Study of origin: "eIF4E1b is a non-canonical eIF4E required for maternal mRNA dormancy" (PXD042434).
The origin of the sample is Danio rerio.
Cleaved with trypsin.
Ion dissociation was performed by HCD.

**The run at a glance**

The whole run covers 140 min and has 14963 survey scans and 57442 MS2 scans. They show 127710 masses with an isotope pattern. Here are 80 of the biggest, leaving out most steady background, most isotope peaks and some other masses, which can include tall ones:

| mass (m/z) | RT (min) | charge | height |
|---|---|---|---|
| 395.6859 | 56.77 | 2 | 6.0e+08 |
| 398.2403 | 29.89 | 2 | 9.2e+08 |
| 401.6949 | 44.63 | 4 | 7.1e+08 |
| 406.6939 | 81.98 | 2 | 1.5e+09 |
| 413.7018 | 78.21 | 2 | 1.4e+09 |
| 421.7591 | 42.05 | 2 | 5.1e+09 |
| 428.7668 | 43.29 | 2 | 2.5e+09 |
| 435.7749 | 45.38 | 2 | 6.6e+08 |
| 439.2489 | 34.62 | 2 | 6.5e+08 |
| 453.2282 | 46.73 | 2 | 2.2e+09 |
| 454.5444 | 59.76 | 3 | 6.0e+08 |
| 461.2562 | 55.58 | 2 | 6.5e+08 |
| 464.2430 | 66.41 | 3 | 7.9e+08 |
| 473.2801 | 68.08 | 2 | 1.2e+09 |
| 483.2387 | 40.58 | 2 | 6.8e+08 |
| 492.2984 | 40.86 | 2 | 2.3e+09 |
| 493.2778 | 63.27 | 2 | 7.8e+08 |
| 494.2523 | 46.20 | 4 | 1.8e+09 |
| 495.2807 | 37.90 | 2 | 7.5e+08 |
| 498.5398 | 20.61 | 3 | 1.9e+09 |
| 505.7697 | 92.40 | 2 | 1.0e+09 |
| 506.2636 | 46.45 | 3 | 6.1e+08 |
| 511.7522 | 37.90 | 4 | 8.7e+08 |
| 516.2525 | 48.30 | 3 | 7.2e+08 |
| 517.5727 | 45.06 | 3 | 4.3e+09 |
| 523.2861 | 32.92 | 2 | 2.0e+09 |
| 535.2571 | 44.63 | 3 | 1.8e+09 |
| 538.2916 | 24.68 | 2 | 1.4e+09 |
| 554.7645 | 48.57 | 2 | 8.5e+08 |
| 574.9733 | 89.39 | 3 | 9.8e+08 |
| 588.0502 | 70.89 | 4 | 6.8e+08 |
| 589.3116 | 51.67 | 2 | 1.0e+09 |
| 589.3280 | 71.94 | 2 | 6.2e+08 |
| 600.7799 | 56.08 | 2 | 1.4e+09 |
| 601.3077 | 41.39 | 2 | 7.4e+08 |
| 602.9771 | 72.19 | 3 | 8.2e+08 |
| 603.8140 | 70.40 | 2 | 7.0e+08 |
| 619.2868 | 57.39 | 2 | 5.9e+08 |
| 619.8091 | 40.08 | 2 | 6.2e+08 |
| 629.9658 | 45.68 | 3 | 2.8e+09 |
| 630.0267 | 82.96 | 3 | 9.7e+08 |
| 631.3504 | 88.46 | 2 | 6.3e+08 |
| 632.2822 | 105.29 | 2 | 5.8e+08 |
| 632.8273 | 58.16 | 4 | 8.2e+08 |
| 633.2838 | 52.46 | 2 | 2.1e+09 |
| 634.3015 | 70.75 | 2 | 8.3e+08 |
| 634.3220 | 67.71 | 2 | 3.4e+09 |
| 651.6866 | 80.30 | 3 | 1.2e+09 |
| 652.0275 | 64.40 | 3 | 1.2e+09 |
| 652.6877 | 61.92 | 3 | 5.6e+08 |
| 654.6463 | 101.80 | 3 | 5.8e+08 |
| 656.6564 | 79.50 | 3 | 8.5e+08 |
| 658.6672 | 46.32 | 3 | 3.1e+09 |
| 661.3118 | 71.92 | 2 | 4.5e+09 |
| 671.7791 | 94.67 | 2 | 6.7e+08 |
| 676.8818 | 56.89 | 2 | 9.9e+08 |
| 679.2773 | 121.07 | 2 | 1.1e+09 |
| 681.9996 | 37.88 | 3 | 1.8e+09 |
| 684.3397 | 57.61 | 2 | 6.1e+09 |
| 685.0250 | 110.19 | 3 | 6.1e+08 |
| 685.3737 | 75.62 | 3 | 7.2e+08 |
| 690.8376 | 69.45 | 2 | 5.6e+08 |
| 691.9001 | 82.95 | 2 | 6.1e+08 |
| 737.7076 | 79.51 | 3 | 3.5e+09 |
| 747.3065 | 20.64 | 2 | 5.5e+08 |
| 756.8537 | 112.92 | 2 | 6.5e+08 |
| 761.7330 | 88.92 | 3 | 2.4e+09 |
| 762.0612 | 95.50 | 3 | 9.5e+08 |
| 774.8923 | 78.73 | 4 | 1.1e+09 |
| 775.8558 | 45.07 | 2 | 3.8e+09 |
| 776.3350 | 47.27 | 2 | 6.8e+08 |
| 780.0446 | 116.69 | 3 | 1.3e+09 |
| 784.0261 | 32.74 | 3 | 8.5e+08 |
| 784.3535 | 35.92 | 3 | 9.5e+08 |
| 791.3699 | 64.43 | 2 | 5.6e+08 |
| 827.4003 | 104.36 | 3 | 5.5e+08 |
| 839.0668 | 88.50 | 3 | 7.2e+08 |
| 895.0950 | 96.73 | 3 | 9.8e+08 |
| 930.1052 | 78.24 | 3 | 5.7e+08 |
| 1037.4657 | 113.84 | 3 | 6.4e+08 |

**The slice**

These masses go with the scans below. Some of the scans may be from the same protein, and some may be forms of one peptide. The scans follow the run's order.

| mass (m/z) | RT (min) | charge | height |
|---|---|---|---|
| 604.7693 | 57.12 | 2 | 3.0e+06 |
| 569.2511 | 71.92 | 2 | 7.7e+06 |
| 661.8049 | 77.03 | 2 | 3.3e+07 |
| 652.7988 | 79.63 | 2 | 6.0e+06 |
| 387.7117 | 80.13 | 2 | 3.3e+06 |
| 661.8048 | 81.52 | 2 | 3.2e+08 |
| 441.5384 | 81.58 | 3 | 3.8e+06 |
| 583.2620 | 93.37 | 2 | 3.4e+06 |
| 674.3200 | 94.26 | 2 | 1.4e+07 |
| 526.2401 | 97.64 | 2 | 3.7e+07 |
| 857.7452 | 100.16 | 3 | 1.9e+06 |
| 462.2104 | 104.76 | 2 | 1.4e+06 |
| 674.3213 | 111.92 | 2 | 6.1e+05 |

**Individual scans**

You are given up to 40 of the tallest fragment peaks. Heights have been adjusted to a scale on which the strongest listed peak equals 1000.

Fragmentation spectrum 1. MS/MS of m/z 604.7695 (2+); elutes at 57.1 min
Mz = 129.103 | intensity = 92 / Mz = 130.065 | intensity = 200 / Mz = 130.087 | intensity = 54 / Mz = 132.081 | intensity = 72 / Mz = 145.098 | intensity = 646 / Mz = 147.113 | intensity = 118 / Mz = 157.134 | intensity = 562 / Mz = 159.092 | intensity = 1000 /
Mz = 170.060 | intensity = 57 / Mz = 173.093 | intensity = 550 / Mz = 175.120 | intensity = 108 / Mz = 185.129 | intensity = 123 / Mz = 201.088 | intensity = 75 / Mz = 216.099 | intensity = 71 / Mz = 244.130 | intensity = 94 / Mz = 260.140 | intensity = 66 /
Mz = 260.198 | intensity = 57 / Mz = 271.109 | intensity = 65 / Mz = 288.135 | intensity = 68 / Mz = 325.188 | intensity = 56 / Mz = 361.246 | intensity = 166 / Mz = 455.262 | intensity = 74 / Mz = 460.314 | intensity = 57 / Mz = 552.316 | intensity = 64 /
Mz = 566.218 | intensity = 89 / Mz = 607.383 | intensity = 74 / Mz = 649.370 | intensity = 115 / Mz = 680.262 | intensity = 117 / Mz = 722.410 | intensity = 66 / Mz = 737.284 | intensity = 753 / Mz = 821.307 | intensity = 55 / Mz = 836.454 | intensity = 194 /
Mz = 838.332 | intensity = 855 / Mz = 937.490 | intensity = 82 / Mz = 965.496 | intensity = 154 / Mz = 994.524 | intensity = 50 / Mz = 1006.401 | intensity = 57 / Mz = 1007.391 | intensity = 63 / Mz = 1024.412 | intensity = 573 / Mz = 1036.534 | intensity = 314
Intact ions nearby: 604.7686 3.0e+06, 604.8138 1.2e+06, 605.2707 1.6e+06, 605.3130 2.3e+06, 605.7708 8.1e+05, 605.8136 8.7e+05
Ranked matches:
1. AIWTGNC[+45.9877]QNR (confidence 0.90)
Protein: Eukaryotic translation initiation factor 4E family member 1c isoform X1 (eif4e1c, A0AC58H109)
Fragment matches: immonium W = 159.092 | y7 = 838.332 | y6 = 737.284 | y8 = 1024.412 | a2 = 157.134 | b2 = 185.129 | y5 = 680.262 | y1 = 175.120 | y4 = 566.218 | int WT = 288.135 | int WT-CO = 260.140 | y8-NH3 = 1007.391 | y8-H2O = 1006.401 | y7-NH3 = 821.307

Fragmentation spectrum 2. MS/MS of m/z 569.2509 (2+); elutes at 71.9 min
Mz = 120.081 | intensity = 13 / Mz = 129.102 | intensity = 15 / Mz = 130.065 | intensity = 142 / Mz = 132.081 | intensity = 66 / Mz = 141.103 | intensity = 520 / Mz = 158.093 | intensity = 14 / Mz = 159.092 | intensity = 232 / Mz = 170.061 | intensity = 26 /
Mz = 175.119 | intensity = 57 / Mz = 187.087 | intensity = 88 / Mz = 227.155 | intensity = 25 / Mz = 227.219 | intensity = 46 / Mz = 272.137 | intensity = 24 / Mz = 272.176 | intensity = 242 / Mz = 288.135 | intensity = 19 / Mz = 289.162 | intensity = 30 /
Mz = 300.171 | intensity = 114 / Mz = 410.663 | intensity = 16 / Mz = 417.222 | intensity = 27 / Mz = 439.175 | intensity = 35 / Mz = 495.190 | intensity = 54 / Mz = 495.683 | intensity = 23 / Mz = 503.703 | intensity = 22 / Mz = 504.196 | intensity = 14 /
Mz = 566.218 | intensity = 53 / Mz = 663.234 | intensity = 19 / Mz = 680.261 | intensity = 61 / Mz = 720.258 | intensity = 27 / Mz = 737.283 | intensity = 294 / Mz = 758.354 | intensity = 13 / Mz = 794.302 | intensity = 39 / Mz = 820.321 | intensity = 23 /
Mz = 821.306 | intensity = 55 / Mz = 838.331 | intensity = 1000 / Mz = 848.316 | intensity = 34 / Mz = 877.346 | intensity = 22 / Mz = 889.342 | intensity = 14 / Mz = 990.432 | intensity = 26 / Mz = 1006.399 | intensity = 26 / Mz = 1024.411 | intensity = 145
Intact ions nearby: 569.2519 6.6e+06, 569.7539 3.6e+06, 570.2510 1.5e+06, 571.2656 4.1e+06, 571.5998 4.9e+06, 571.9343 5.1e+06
Relative to scan 1, the neutral mass is about 71.04 Da lighter. The peaks in common include that scan's y1, y4, y5, y6, y7 and y8.
Ranked matches:
1. IWTGNC[+45.9877]QNR (confidence 0.90)
Protein: Eukaryotic translation initiation factor 4E family member 1c isoform X1 (eif4e1c, A0AC58H109)
Fragment matches: y7 = 838.331 | y6 = 737.283 | a2 = 272.176 | immonium W = 159.092 | y8 = 1024.411 | b2 = 300.171 | y5 = 680.261 | y1 = 175.119 | y7-NH3 = 821.306 | y4 = 566.218 | y2 = 289.162 | y3 = 417.222 | y6-NH3 = 720.258 | y8-H2O = 1006.399 | y2-NH3 = 272.137 | y7-H2O = 820.321 | y8-H2O++ = 503.703 | y5-NH3 = 663.234 | int WT = 288.135 | y7-H2O++ = 410.663 | y1-NH3 = 158.093 | y8-NH3++ = 504.196

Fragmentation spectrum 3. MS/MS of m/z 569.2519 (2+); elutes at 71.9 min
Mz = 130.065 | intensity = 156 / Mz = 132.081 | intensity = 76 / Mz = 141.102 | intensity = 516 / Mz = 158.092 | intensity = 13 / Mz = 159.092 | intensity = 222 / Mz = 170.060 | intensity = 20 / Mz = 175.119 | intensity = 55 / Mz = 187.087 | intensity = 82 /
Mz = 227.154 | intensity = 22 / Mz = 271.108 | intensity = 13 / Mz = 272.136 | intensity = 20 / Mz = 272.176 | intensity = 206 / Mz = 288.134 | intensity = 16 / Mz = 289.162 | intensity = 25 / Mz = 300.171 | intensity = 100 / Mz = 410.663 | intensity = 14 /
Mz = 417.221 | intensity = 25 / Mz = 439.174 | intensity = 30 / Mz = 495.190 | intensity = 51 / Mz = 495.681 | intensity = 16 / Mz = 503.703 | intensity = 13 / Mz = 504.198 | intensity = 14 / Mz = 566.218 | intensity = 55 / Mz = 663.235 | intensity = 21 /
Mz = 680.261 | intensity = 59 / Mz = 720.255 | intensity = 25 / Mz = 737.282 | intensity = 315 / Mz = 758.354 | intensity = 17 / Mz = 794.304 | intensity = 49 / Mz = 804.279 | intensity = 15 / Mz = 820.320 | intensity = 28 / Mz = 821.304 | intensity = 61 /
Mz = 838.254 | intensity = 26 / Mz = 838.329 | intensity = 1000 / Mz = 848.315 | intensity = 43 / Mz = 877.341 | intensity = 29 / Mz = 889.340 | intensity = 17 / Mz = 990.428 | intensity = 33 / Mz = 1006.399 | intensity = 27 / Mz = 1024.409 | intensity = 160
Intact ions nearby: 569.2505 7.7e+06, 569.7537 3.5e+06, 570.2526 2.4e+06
Same precursor as scan 2 and at about the same time. Shared peaks include that scan's y1, y2, y3, y4, y5, y6, y7 and y8.
Ranked matches:
1. IWTGNC[+45.9877]QNR (confidence 0.90)
Protein: Eukaryotic translation initiation factor 4E family member 1c isoform X1 (eif4e1c, A0AC58H109)
Fragment matches: y7 = 838.329 | y6 = 737.282 | immonium W = 159.092 | a2 = 272.176 | y8 = 1024.409 | b2 = 300.171 | y7-NH3 = 821.304 | y5 = 680.261 | y1 = 175.119 | y4 = 566.218 | y7-H2O = 820.320 | y8-H2O = 1006.399 | y3 = 417.221 | y2 = 289.162 | y6-NH3 = 720.255 | y5-NH3 = 663.235 | y2-NH3 = 272.136 | int WT = 288.134 | y8-NH3++ = 504.198 | y7-H2O++ = 410.663 | y8-H2O++ = 503.703 | y1-NH3 = 158.092

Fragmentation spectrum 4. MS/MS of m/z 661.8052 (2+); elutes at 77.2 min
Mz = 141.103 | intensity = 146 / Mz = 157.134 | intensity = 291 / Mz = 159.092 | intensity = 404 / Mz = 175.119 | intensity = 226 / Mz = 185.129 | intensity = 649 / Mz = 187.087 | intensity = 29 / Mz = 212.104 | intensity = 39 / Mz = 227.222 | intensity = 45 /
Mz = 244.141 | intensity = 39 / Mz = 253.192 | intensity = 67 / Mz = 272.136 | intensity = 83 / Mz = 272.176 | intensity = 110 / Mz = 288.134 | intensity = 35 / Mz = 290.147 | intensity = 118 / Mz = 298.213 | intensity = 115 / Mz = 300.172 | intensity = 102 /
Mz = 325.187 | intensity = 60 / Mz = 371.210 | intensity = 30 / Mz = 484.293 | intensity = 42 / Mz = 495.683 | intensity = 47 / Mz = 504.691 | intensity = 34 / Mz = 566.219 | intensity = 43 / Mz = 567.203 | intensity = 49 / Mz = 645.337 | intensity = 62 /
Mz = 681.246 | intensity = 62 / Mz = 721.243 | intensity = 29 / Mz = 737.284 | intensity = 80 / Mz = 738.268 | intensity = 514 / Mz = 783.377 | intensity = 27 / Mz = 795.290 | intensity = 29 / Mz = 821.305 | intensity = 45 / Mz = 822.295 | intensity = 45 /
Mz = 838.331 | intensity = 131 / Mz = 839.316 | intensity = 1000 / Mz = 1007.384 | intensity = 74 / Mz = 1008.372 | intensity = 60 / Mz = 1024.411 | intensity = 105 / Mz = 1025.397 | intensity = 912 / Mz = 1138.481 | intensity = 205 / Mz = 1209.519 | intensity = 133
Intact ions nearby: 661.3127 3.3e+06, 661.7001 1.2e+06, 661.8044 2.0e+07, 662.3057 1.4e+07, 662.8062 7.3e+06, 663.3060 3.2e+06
Ranked matches:
1. IAIWTGNC[+45.9877]QN[+0.9840]R (confidence 0.75)
2. IAIWTGNC[+45.9877]Q[+0.9840]NR (confidence 0.10)
3. IAIWTGN[+0.9840]C[+45.9877]QNR (confidence 0.05)
Localization is not certain.
Protein: Eukaryotic translation initiation factor 4E family member 1c isoform X1 (eif4e1c, A0AC58H109)
Fragment matches for the first candidate: y7 = 839.316 | y8 = 1025.397 | b2 = 185.129 | y6 = 738.268 | immonium W = 159.092 | a2 = 157.134 | y1 = 175.119 | y9 = 1138.481 | y10 = 1209.519 | y2 = 290.147 | b3 = 298.213 | int IW-CO = 272.176 | int IW = 300.172 | y2-H2O = 272.136 | y8-H2O = 1007.384 | y5 = 681.246 | y8-NH3 = 1008.372 | y4 = 567.203 | y7-NH3 = 822.295 | y7-H2O = 821.305 | b4 = 484.293 | int WT = 288.134 | y8-NH3++ = 504.691 | int AIW = 371.210 | y6-NH3 = 721.243

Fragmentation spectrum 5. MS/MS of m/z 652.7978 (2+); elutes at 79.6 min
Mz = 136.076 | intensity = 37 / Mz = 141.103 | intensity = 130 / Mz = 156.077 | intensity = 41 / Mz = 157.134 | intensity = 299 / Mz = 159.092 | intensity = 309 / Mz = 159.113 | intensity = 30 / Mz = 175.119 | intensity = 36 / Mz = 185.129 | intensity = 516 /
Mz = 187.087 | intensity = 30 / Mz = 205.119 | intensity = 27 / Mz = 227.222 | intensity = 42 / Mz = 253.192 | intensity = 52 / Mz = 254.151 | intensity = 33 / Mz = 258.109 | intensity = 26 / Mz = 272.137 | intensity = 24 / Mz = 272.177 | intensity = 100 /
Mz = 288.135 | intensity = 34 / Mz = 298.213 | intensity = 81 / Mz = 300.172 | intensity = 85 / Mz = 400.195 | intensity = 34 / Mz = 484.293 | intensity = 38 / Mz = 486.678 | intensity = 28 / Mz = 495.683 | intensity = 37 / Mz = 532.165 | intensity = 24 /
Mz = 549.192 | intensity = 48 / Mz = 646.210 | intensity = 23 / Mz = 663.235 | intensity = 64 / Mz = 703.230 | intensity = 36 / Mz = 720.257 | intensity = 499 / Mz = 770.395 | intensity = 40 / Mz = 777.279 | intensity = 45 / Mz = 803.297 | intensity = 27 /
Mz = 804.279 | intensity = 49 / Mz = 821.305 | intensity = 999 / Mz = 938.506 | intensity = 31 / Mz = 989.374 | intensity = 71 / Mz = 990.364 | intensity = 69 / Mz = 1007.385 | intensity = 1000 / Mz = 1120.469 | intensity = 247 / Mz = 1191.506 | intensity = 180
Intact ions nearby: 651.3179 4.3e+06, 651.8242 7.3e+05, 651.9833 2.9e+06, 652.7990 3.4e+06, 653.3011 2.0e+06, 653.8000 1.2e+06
Ranked matches:
1. IAIWTGNC[+45.9877]QN[-17.0265]R (confidence 0.30)
2. IAIWTGNC[+45.9877]Q[-17.0265]NR (confidence 0.10)
Localization is not certain.
Protein: Eukaryotic translation initiation factor 4E family member 1c isoform X1 (eif4e1c, A0AC58H109), if the peptide is right
Fragment matches for the first candidate: y8 = 1007.385 | y7 = 821.305 | b2 = 185.129 | y6 = 720.257 | immonium W = 159.092 | a2 = 157.134 | y9 = 1120.469 | y10 = 1191.506 | int IW-CO = 272.177 | int IW = 300.172 | b3 = 298.213 | y8-H2O = 989.374 | y8-NH3 = 990.364 | y5 = 663.235 | y7-NH3 = 804.279 | y4 = 549.192 | b4 = 484.293 | y8-NH3++ = 495.683 | y1 = 175.119 | y6-NH3 = 703.230 | y3 = 400.195 | int WT = 288.135 | y7-H2O = 803.297 | y2 = 272.137 | y4-NH3 = 532.165 | y5-NH3 = 646.210

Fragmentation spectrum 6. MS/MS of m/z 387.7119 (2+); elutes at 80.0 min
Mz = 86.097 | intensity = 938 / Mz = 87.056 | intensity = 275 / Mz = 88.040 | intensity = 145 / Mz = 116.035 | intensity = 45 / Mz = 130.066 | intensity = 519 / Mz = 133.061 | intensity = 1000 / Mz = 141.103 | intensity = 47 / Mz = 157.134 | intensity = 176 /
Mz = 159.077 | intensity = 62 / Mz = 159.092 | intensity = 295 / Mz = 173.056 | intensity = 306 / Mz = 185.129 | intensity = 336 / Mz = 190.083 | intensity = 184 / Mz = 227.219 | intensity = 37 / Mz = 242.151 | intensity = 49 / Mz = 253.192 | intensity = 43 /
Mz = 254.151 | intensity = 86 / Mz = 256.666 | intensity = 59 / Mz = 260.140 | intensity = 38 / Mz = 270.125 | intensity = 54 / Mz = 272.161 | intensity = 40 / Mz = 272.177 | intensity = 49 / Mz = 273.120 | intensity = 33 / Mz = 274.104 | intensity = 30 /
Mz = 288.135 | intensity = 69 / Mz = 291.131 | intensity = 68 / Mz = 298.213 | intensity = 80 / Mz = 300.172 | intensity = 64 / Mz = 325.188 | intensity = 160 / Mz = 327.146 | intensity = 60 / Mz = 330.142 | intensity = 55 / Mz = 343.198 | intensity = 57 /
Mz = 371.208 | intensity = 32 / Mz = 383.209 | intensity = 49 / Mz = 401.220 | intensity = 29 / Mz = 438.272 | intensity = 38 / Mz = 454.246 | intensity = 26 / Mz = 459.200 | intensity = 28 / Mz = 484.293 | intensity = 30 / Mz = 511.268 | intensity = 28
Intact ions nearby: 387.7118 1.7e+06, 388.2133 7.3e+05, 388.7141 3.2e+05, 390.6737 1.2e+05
Ranked matches:
1. IAIWTGN (confidence 0.95)
Protein: Eukaryotic translation initiation factor 4E family member 1c isoform X1 (eif4e1c, A0AC58H109)
Fragment matches: y1 = 133.061 | immonium L/I = 86.097 | b2 = 185.129 | y2-NH3 = 173.056 | immonium W = 159.092 | immonium N = 87.056 | y2 = 190.083 | a2 = 157.134 | b3 = 298.213 | int WT = 288.135 | y3 = 291.131 | int IW = 300.172 | int TG = 159.077 | int WT-H2O = 270.125 | int IW-CO = 272.177 | int IWT-H2O = 383.209 | y1-NH3 = 116.035 | int WT-CO = 260.140 | y3-H2O = 273.120 | int AIW = 371.208 | b4 = 484.293 | y3-NH3 = 274.104 | int IWT = 401.220 | y4-H2O = 459.200

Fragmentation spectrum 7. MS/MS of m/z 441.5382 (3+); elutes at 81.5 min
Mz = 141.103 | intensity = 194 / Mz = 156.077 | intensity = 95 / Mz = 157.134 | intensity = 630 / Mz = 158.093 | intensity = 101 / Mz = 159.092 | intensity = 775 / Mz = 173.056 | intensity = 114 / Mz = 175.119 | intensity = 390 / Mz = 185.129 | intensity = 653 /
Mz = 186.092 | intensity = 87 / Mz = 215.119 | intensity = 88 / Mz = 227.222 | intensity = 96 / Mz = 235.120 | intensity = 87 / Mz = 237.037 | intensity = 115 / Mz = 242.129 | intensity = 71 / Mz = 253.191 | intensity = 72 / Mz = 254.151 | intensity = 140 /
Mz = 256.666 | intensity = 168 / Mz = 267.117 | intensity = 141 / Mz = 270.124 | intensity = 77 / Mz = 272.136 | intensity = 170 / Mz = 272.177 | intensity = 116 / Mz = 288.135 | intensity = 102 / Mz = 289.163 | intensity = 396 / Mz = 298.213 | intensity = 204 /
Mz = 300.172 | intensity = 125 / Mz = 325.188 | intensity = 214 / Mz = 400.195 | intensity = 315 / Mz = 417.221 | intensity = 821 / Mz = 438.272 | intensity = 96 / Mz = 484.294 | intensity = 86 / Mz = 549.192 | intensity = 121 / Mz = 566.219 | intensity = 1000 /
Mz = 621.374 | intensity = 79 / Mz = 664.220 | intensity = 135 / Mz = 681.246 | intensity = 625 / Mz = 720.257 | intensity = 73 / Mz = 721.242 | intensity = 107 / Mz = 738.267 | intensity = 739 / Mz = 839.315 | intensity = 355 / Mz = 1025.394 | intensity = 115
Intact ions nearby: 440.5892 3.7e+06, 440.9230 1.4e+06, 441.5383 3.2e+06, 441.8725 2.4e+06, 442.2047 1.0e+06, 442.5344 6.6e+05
Against scan 3, this peptide measures about 185.10 Da heavier. Shared peaks include that scan's y1, y2, y3 and y4.
Ranked matches:
1. IAIWTGN[+0.9840]C[+45.9877]QNR (confidence 0.90)
Protein: Eukaryotic translation initiation factor 4E family member 1c isoform X1 (eif4e1c, A0AC58H109)
Fragment matches: y4 = 566.219 | y3 = 417.221 | immonium W = 159.092 | y6 = 738.267 | b2 = 185.129 | a2 = 157.134 | y5 = 681.246 | y2 = 289.163 | y1 = 175.119 | y7 = 839.315 | y3-NH3 = 400.195 | b3 = 298.213 | y2-NH3 = 272.136 | y5-NH3 = 664.220 | int IW = 300.172 | y4-NH3 = 549.192 | int IW-CO = 272.177 | y8 = 1025.394 | int GN[+0.9840] = 173.056 | y6-NH3 = 721.242 | int WT = 288.135 | y1-NH3 = 158.093 | b4 = 484.294 | int WT-H2O = 270.124

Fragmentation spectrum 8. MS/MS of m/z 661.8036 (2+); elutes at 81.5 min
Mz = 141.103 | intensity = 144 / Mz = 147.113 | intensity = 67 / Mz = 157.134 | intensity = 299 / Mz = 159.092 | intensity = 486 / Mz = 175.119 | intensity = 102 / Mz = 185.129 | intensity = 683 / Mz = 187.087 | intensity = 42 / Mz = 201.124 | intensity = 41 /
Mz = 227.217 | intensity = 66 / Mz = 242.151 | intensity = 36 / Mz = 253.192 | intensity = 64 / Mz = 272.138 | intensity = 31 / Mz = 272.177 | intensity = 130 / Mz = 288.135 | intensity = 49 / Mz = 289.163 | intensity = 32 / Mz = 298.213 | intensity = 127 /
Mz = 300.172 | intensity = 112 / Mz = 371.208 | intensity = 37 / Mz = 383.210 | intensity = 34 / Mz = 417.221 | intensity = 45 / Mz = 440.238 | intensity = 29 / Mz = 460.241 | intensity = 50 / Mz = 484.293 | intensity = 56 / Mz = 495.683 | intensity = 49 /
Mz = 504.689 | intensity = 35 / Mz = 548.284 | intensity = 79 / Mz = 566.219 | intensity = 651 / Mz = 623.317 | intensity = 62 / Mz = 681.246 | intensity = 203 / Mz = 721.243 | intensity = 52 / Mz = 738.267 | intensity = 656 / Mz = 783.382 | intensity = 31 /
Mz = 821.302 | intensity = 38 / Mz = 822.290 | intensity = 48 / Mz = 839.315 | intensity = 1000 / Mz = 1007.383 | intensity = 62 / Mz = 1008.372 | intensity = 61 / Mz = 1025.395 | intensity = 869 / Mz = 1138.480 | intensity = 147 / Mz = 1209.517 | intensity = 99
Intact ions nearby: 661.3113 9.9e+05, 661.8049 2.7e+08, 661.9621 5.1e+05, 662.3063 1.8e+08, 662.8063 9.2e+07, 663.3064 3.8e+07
The same neutral mass as scan 7, in a different charge state and at about the same time. The peaks in common include that scan's y1, y2, y3, y4, y5, y6, y7 and y8.
Ranked matches:
1. IAIWTGN[+0.9840]C[+45.9877]QNR (confidence 0.90)
Protein: Eukaryotic translation initiation factor 4E family member 1c isoform X1 (eif4e1c, A0AC58H109)
Fragment matches: y7 = 839.315 | y8 = 1025.395 | b2 = 185.129 | y6 = 738.267 | y4 = 566.219 | immonium W = 159.092 | a2 = 157.134 | y5 = 681.246 | y9 = 1138.480 | int IW-CO = 272.177 | b3 = 298.213 | int IW = 300.172 | y1 = 175.119 | y10 = 1209.517 | y8-H2O = 1007.383 | y8-NH3 = 1008.372 | b4 = 484.293 | y6-NH3 = 721.243 | int WT = 288.135 | y7-NH3 = 822.290 | y3 = 417.221 | y7-H2O = 821.302 | int AIW = 371.208 | y8-NH3++ = 504.689 | y2 = 289.163 | y2-NH3 = 272.138

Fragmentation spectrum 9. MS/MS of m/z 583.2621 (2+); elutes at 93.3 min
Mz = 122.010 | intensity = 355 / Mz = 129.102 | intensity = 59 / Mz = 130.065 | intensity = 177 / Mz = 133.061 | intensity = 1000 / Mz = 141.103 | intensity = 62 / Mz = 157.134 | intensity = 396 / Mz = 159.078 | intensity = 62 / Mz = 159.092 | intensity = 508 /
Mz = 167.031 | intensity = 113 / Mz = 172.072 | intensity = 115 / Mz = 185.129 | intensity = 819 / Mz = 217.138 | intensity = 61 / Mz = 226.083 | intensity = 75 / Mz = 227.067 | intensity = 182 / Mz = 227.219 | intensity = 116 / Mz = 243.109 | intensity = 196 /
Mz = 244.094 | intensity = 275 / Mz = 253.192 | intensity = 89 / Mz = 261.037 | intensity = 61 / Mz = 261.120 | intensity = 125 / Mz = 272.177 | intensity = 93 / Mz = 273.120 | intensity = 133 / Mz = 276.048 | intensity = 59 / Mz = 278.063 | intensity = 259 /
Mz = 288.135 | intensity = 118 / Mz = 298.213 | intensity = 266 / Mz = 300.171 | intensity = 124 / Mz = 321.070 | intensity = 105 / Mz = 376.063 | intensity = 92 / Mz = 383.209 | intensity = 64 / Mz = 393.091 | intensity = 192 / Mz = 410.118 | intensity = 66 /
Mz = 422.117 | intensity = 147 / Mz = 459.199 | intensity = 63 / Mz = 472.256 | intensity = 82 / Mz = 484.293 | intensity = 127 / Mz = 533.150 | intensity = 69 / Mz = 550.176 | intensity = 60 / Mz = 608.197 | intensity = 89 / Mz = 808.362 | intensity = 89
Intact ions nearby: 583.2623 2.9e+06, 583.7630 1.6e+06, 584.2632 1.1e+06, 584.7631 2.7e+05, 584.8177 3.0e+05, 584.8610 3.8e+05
Compared with scan 8, this peptide measures about 157.08 Da lighter. The peaks in common include scan 8's b2, b3 and b4.
Ranked matches:
1. IAIWTGNC[+45.9877]QN (confidence 0.90)
Protein: Eukaryotic translation initiation factor 4E family member 1c isoform X1 (eif4e1c, A0AC58H109)
Fragment matches: y1 = 133.061 | b2 = 185.129 | immonium W = 159.092 | a2 = 157.134 | y2-NH3 = 244.094 | b3 = 298.213 | int C[+45.9877]Q = 278.063 | y2-H2O = 243.109 | y3-NH3 = 393.091 | int TGNC[+45.9877] = 422.117 | int TGN = 273.120 | b4 = 484.293 | y2 = 261.120 | int IW = 300.171 | int WT = 288.135 | int GN = 172.072 | int GNC[+45.9877] = 321.070 | int IW-CO = 272.177 | int AIWT = 472.256 | y3 = 410.118 | int WTGN = 459.199 | int TG = 159.078

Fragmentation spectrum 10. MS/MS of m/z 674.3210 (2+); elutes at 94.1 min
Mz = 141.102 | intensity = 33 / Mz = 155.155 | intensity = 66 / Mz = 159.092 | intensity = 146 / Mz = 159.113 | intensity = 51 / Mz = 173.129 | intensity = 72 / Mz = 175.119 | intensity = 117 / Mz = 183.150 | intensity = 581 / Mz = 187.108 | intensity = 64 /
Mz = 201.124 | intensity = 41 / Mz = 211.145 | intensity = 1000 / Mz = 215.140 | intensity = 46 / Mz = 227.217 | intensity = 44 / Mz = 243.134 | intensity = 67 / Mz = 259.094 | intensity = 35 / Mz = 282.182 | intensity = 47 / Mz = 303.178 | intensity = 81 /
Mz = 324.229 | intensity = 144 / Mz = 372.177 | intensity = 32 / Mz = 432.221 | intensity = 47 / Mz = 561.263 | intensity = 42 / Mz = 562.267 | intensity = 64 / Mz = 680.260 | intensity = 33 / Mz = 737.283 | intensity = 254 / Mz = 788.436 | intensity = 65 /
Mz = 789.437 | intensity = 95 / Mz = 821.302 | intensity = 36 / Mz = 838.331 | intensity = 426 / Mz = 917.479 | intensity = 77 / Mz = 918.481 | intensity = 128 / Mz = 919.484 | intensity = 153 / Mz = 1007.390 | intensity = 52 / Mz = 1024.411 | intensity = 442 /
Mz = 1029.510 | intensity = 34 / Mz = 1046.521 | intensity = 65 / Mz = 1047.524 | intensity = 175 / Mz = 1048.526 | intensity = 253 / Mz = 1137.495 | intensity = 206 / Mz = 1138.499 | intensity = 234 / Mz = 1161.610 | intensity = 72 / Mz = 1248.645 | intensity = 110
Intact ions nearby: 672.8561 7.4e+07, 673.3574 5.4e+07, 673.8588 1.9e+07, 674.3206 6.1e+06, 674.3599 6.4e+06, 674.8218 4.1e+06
Ranked matches:
1. [+26.0157]-IAIWTGNC[+45.9877]QNR (confidence 0.40)
Protein: Eukaryotic translation initiation factor 4E family member 1c isoform X1 (eif4e1c, A0AC58H109), if the peptide is right
Fragment matches: b2 = 211.145 | a2 = 183.150 | y8 = 1024.411 | y7 = 838.331 | y6 = 737.283 | y9 isotope = 1138.499 | y9 = 1137.495 | immonium W = 159.092 | b3 = 324.229 | y1 = 175.119 | y8-NH3 = 1007.390 | y7-NH3 = 821.302 | y5 = 680.260

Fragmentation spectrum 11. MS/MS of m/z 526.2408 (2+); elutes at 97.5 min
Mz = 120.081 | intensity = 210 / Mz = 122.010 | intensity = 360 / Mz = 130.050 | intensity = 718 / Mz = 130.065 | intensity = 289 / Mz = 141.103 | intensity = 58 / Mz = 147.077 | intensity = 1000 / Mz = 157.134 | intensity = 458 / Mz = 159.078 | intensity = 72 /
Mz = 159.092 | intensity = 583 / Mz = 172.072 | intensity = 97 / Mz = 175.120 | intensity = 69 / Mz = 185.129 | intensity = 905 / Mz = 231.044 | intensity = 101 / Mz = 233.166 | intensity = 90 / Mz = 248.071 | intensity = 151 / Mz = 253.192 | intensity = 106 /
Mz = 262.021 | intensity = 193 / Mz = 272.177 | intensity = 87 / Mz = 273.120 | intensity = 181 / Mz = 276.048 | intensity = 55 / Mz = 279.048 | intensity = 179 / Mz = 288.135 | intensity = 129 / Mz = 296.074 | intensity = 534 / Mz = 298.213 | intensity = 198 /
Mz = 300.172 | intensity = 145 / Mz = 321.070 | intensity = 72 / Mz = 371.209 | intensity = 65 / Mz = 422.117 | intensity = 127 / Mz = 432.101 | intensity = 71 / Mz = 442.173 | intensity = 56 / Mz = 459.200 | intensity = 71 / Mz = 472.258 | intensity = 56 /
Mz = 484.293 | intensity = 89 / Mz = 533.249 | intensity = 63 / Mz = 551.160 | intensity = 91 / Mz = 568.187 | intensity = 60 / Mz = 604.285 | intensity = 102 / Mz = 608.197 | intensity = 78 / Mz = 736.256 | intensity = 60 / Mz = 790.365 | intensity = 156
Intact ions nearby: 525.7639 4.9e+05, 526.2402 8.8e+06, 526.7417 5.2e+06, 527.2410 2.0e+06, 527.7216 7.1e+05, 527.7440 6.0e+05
Compared with scan 9, the neutral mass is about 114.04 Da lighter. Recurring here: scan 9's b2, b3 and b4. Moved by the same mass: scan 9's y2 to 147.077 (y1 here), y3 to 296.074 (y2 here).
Ranked matches:
1. IAIWTGNC[+45.9877]Q (confidence 0.80)
Protein: Eukaryotic translation initiation factor 4E family member 1c isoform X1 (eif4e1c, A0AC58H109), if the peptide is right
Fragment matches: y1 = 147.077 | b2 = 185.129 | y1-NH3 = 130.050 | immonium W = 159.092 | y2 = 296.074 | a2 = 157.134 | b3 = 298.213 | int TGN = 273.120 | y2-NH3 = 279.048 | int IW = 300.172 | int WT = 288.135 | int TGNC[+45.9877] = 422.117 | int GN = 172.072 | y5-NH3 = 551.160 | b4 = 484.293 | int IW-CO = 272.177 | int TG = 159.078 | int GNC[+45.9877] = 321.070 | int WTGN = 459.200 | int AIW = 371.209 | y6-H2O = 736.256 | y5 = 568.187 | int AIWT = 472.258

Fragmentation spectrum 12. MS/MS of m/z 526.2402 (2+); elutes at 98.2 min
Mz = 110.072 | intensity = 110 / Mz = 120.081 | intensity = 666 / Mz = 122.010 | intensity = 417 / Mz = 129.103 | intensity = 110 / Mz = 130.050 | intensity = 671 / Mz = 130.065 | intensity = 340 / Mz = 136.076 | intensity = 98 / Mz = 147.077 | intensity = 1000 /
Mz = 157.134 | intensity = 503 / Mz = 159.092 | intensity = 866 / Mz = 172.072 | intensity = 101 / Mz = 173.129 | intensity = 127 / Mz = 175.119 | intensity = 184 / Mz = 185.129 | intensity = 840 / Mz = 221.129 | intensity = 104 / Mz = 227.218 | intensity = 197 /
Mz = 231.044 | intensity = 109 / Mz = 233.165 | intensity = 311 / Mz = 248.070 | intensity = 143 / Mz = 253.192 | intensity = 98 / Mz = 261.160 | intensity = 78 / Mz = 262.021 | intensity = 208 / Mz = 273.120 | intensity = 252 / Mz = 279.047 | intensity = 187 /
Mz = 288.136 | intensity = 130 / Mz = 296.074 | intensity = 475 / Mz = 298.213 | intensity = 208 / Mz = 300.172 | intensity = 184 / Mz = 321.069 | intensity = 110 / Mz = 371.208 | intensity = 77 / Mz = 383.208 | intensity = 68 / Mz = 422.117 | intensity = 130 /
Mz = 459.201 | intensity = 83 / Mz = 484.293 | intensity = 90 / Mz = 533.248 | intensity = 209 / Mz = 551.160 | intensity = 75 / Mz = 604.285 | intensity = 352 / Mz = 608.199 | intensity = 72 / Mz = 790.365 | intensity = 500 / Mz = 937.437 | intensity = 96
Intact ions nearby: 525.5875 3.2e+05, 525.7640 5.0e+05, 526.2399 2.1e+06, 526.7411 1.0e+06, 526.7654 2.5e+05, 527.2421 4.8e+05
Relative to scan 9, the neutral mass is about 114.04 Da lighter. The peaks in common include scan 9's b2, b3 and b4. Shifted by that mass: that scan's y2 to 147.077 (y1 here), y3 to 296.074 (y2 here).
Ranked matches:
1. IAIWTGNC[+45.9877]Q (confidence 0.85)
Protein: Eukaryotic translation initiation factor 4E family member 1c isoform X1 (eif4e1c, A0AC58H109)
Fragment matches: y1 = 147.077 | immonium W = 159.092 | b2 = 185.129 | y1-NH3 = 130.050 | a2 = 157.134 | y2 = 296.074 | int TGN = 273.120 | b3 = 298.213 | y2-NH3 = 279.047 | int IW = 300.172 | int TGNC[+45.9877] = 422.117 | int WT = 288.136 | int GNC[+45.9877] = 321.069 | int GN = 172.072 | b4 = 484.293 | int WTGN = 459.201 | int AIW = 371.208 | y5-NH3 = 551.160

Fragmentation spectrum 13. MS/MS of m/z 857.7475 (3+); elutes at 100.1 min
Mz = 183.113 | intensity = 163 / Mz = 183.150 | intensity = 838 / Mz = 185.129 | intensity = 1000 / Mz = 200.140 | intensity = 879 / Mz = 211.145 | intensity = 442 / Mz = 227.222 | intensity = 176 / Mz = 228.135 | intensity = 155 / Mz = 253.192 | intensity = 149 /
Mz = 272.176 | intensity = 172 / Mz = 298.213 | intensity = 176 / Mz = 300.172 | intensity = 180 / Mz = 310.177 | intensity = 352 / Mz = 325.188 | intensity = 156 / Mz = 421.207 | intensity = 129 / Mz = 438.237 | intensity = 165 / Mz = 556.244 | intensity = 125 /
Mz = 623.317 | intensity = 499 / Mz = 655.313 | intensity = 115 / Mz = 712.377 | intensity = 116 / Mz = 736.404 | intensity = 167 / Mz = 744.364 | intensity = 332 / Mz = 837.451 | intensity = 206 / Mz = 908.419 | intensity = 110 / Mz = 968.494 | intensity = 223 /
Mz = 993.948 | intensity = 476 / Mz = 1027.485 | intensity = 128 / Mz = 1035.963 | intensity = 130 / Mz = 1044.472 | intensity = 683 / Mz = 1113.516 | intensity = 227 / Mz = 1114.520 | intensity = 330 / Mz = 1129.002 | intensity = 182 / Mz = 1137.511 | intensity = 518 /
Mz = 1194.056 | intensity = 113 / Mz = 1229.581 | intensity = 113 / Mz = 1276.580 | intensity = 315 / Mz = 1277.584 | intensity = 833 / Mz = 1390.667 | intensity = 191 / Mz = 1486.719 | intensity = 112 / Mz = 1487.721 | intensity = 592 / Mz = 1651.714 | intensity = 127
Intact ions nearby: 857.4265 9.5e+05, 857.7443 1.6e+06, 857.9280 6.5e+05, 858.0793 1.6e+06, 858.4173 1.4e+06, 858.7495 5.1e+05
Ranked matches:
1. IAIWTGNC[+45.9877]QN[+0.9840]RDAIMTIGQQYK (confidence 0.70)
2. IAIWTGNC[+45.9877]Q[+0.9840]NRDAIMTIGQQYK (confidence 0.15)
Localization is not certain.
Protein: Eukaryotic translation initiation factor 4E family member 1c isoform X1 (eif4e1c, A0AC58H109)
Fragment matches for the first candidate: b2 = 185.129 | y18++ = 1044.472 | y19++ = 1137.511 | y5 = 623.317 | y17++ = 993.948 | y2 = 310.177 | y8 = 968.494 | y7 = 837.451 | y19-NH3++ = 1129.002 | int IW = 300.172 | b3 = 298.213 | int IW-CO = 272.176 | y6 = 736.404 | y3 = 438.237 | y18-NH3++ = 1035.963 | y3-NH3 = 421.207 | y12++ = 712.377 | y21++ = 1229.581 | y20++ = 1194.056 | y15++ = 908.419

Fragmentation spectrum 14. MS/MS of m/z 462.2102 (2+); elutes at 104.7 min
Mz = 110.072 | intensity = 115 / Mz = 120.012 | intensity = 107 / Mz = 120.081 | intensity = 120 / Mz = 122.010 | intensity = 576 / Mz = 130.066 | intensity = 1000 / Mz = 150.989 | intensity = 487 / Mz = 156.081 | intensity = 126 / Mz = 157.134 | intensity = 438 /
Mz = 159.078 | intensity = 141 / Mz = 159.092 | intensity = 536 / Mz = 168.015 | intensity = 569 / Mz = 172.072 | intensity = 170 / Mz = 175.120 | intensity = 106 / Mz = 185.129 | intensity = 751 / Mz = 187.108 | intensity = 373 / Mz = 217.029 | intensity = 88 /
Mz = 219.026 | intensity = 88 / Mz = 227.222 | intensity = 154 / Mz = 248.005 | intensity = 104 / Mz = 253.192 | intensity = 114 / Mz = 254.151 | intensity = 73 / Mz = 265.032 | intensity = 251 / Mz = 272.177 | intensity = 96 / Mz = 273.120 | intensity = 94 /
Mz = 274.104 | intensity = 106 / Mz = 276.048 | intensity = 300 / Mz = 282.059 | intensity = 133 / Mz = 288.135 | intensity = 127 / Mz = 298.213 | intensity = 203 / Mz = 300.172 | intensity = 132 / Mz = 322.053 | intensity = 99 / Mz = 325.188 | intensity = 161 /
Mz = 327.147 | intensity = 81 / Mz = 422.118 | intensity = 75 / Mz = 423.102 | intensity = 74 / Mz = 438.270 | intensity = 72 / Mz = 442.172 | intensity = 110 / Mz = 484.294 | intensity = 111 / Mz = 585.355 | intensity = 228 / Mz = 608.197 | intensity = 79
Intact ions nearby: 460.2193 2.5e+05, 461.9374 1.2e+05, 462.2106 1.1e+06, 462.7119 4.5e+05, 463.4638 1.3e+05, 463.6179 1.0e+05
Against scan 12, the neutral mass is about 128.06 Da lighter. Recurring here: scan 12's b2, b3 and b4. Moved by the same mass: that scan's y2 to 168.015 (y1 here).
Ranked matches:
1. IAIWTGNC[+45.9877] (confidence 0.85)
Protein: Eukaryotic translation initiation factor 4E family member 1c isoform X1 (eif4e1c, A0AC58H109)
Fragment matches: b2 = 185.129 | y1 = 168.015 | immonium W = 159.092 | a2 = 157.134 | y2-NH3 = 265.032 | b3 = 298.213 | y2 = 282.059 | b4 = 484.294 | y3-NH3 = 322.053 | int TGN = 273.120 | y5-H2O = 608.197 | y4-H2O = 422.118 | y4-NH3 = 423.102

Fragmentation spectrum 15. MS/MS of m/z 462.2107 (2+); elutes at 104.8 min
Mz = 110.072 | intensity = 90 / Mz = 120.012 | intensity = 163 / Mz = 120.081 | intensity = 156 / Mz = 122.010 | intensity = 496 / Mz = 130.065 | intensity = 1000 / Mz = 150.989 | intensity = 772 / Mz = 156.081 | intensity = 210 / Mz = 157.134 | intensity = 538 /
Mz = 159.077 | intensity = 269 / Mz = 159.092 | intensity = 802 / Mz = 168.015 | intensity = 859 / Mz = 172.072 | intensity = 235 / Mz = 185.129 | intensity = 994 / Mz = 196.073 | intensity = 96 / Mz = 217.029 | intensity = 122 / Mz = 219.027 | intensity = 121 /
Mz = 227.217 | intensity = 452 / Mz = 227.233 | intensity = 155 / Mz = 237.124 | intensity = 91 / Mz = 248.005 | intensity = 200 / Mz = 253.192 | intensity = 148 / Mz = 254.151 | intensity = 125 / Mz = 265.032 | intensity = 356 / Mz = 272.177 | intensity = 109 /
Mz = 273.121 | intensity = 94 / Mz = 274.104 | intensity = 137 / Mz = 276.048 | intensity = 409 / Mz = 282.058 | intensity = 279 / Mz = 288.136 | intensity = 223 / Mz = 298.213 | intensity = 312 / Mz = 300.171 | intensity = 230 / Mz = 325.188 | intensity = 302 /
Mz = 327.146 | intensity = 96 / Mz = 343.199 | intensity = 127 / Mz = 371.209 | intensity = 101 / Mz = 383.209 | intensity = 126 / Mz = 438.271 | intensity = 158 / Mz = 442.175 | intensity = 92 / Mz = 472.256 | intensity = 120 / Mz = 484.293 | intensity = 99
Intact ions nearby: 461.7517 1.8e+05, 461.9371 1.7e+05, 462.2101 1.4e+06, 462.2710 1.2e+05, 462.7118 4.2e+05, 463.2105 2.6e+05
Same precursor as scan 14 and at about the same time. The peaks in common include that scan's b2, b3, b4, y1 and y2.
Ranked matches:
1. IAIWTGNC[+45.9877] (confidence 0.80)
Protein: Eukaryotic translation initiation factor 4E family member 1c isoform X1 (eif4e1c, A0AC58H109), if the peptide is right
Fragment matches: b2 = 185.129 | y1 = 168.015 | immonium W = 159.092 | a2 = 157.134 | y2-NH3 = 265.032 | b3 = 298.213 | y2 = 282.058 | int AIWT = 472.256 | int AIW = 371.209 | b4 = 484.293 | int TGN = 273.121

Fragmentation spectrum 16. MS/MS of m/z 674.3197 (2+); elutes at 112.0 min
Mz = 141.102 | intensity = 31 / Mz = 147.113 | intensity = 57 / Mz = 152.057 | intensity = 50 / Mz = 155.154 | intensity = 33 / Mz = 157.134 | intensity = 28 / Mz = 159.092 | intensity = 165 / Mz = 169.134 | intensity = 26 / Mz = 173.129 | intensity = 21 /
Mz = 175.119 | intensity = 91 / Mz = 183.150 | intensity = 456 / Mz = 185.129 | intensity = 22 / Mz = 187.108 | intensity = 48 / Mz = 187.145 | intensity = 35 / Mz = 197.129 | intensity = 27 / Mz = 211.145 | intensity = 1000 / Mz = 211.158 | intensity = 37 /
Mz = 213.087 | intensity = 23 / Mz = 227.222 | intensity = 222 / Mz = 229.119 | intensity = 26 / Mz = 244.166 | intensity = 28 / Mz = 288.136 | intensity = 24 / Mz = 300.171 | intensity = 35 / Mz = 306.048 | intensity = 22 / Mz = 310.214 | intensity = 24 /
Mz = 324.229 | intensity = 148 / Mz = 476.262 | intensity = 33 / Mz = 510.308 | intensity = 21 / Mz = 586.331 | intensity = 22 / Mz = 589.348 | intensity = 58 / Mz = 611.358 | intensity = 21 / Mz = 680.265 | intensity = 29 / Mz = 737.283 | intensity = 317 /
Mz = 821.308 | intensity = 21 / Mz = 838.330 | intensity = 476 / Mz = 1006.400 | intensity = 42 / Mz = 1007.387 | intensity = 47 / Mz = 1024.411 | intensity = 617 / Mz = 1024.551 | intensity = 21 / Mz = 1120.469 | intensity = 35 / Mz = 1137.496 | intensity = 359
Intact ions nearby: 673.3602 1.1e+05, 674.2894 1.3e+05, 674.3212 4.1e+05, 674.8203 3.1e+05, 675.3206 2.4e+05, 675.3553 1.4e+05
Ranked matches:
1. [+26.0157]-IAIWTGNC[+45.9877]QNR (confidence 0.35)
Protein: Eukaryotic translation initiation factor 4E family member 1c isoform X1 (eif4e1c, A0AC58H109), if the peptide is right
Fragment matches: b2 = 211.145 | y8 = 1024.411 | y7 = 838.330 | a2 = 183.150 | y9 = 1137.496 | y6 = 737.283 | immonium W = 159.092 | b3 = 324.229 | y1 = 175.119 | y8-NH3 = 1007.387 | y8-H2O = 1006.400 | y9-NH3 = 1120.469 | int IW = 300.171 | y5 = 680.265 | int AI-CO = 157.134 | int WT = 288.136 | int AI = 185.129 | y7-NH3 = 821.308 | b5 = 611.358 | b4 = 510.308

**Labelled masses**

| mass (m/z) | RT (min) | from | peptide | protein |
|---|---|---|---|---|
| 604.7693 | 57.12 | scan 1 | AIWTGNC[+45.9877]QNR | eif4e1c |
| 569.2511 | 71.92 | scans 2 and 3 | IWTGNC[+45.9877]QNR | eif4e1c |
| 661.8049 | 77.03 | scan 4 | IAIWTGNC[+45.9877]QN[+0.9840]R (site uncertain) | eif4e1c |
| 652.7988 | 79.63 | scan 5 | IAIWTGNC[+45.9877]QN[-17.0265]R (only a guess) | eif4e1c, if the peptide is right |
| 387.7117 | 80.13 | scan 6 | IAIWTGN | eif4e1c |
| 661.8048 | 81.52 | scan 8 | IAIWTGN[+0.9840]C[+45.9877]QNR | eif4e1c |
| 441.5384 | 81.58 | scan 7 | IAIWTGN[+0.9840]C[+45.9877]QNR | eif4e1c |
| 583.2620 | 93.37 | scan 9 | IAIWTGNC[+45.9877]QN | eif4e1c |
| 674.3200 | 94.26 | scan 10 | [+26.0157]-IAIWTGNC[+45.9877]QNR (only a guess) | eif4e1c, if the peptide is right |
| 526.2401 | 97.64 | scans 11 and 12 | IAIWTGNC[+45.9877]Q | eif4e1c |
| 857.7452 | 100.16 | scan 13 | IAIWTGNC[+45.9877]QN[+0.9840]RDAIMTIGQQYK (site uncertain) | eif4e1c |
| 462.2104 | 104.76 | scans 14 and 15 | IAIWTGNC[+45.9877] | eif4e1c |
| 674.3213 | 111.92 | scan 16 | [+26.0157]-IAIWTGNC[+45.9877]QNR (only a guess) | eif4e1c, if the peptide is right |

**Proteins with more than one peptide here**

- Scans 1, 2, 3, 4, 6, 7, 8, 9, 12, 13 and 14: 8 peptides of Eukaryotic translation initiation factor 4E family member 1c isoform X1 (eif4e1c, A0AC58H109). These scans cover residues 210-231 of its 264 residues. Scans 5, 10, 11, 15 and 16 may belong here too.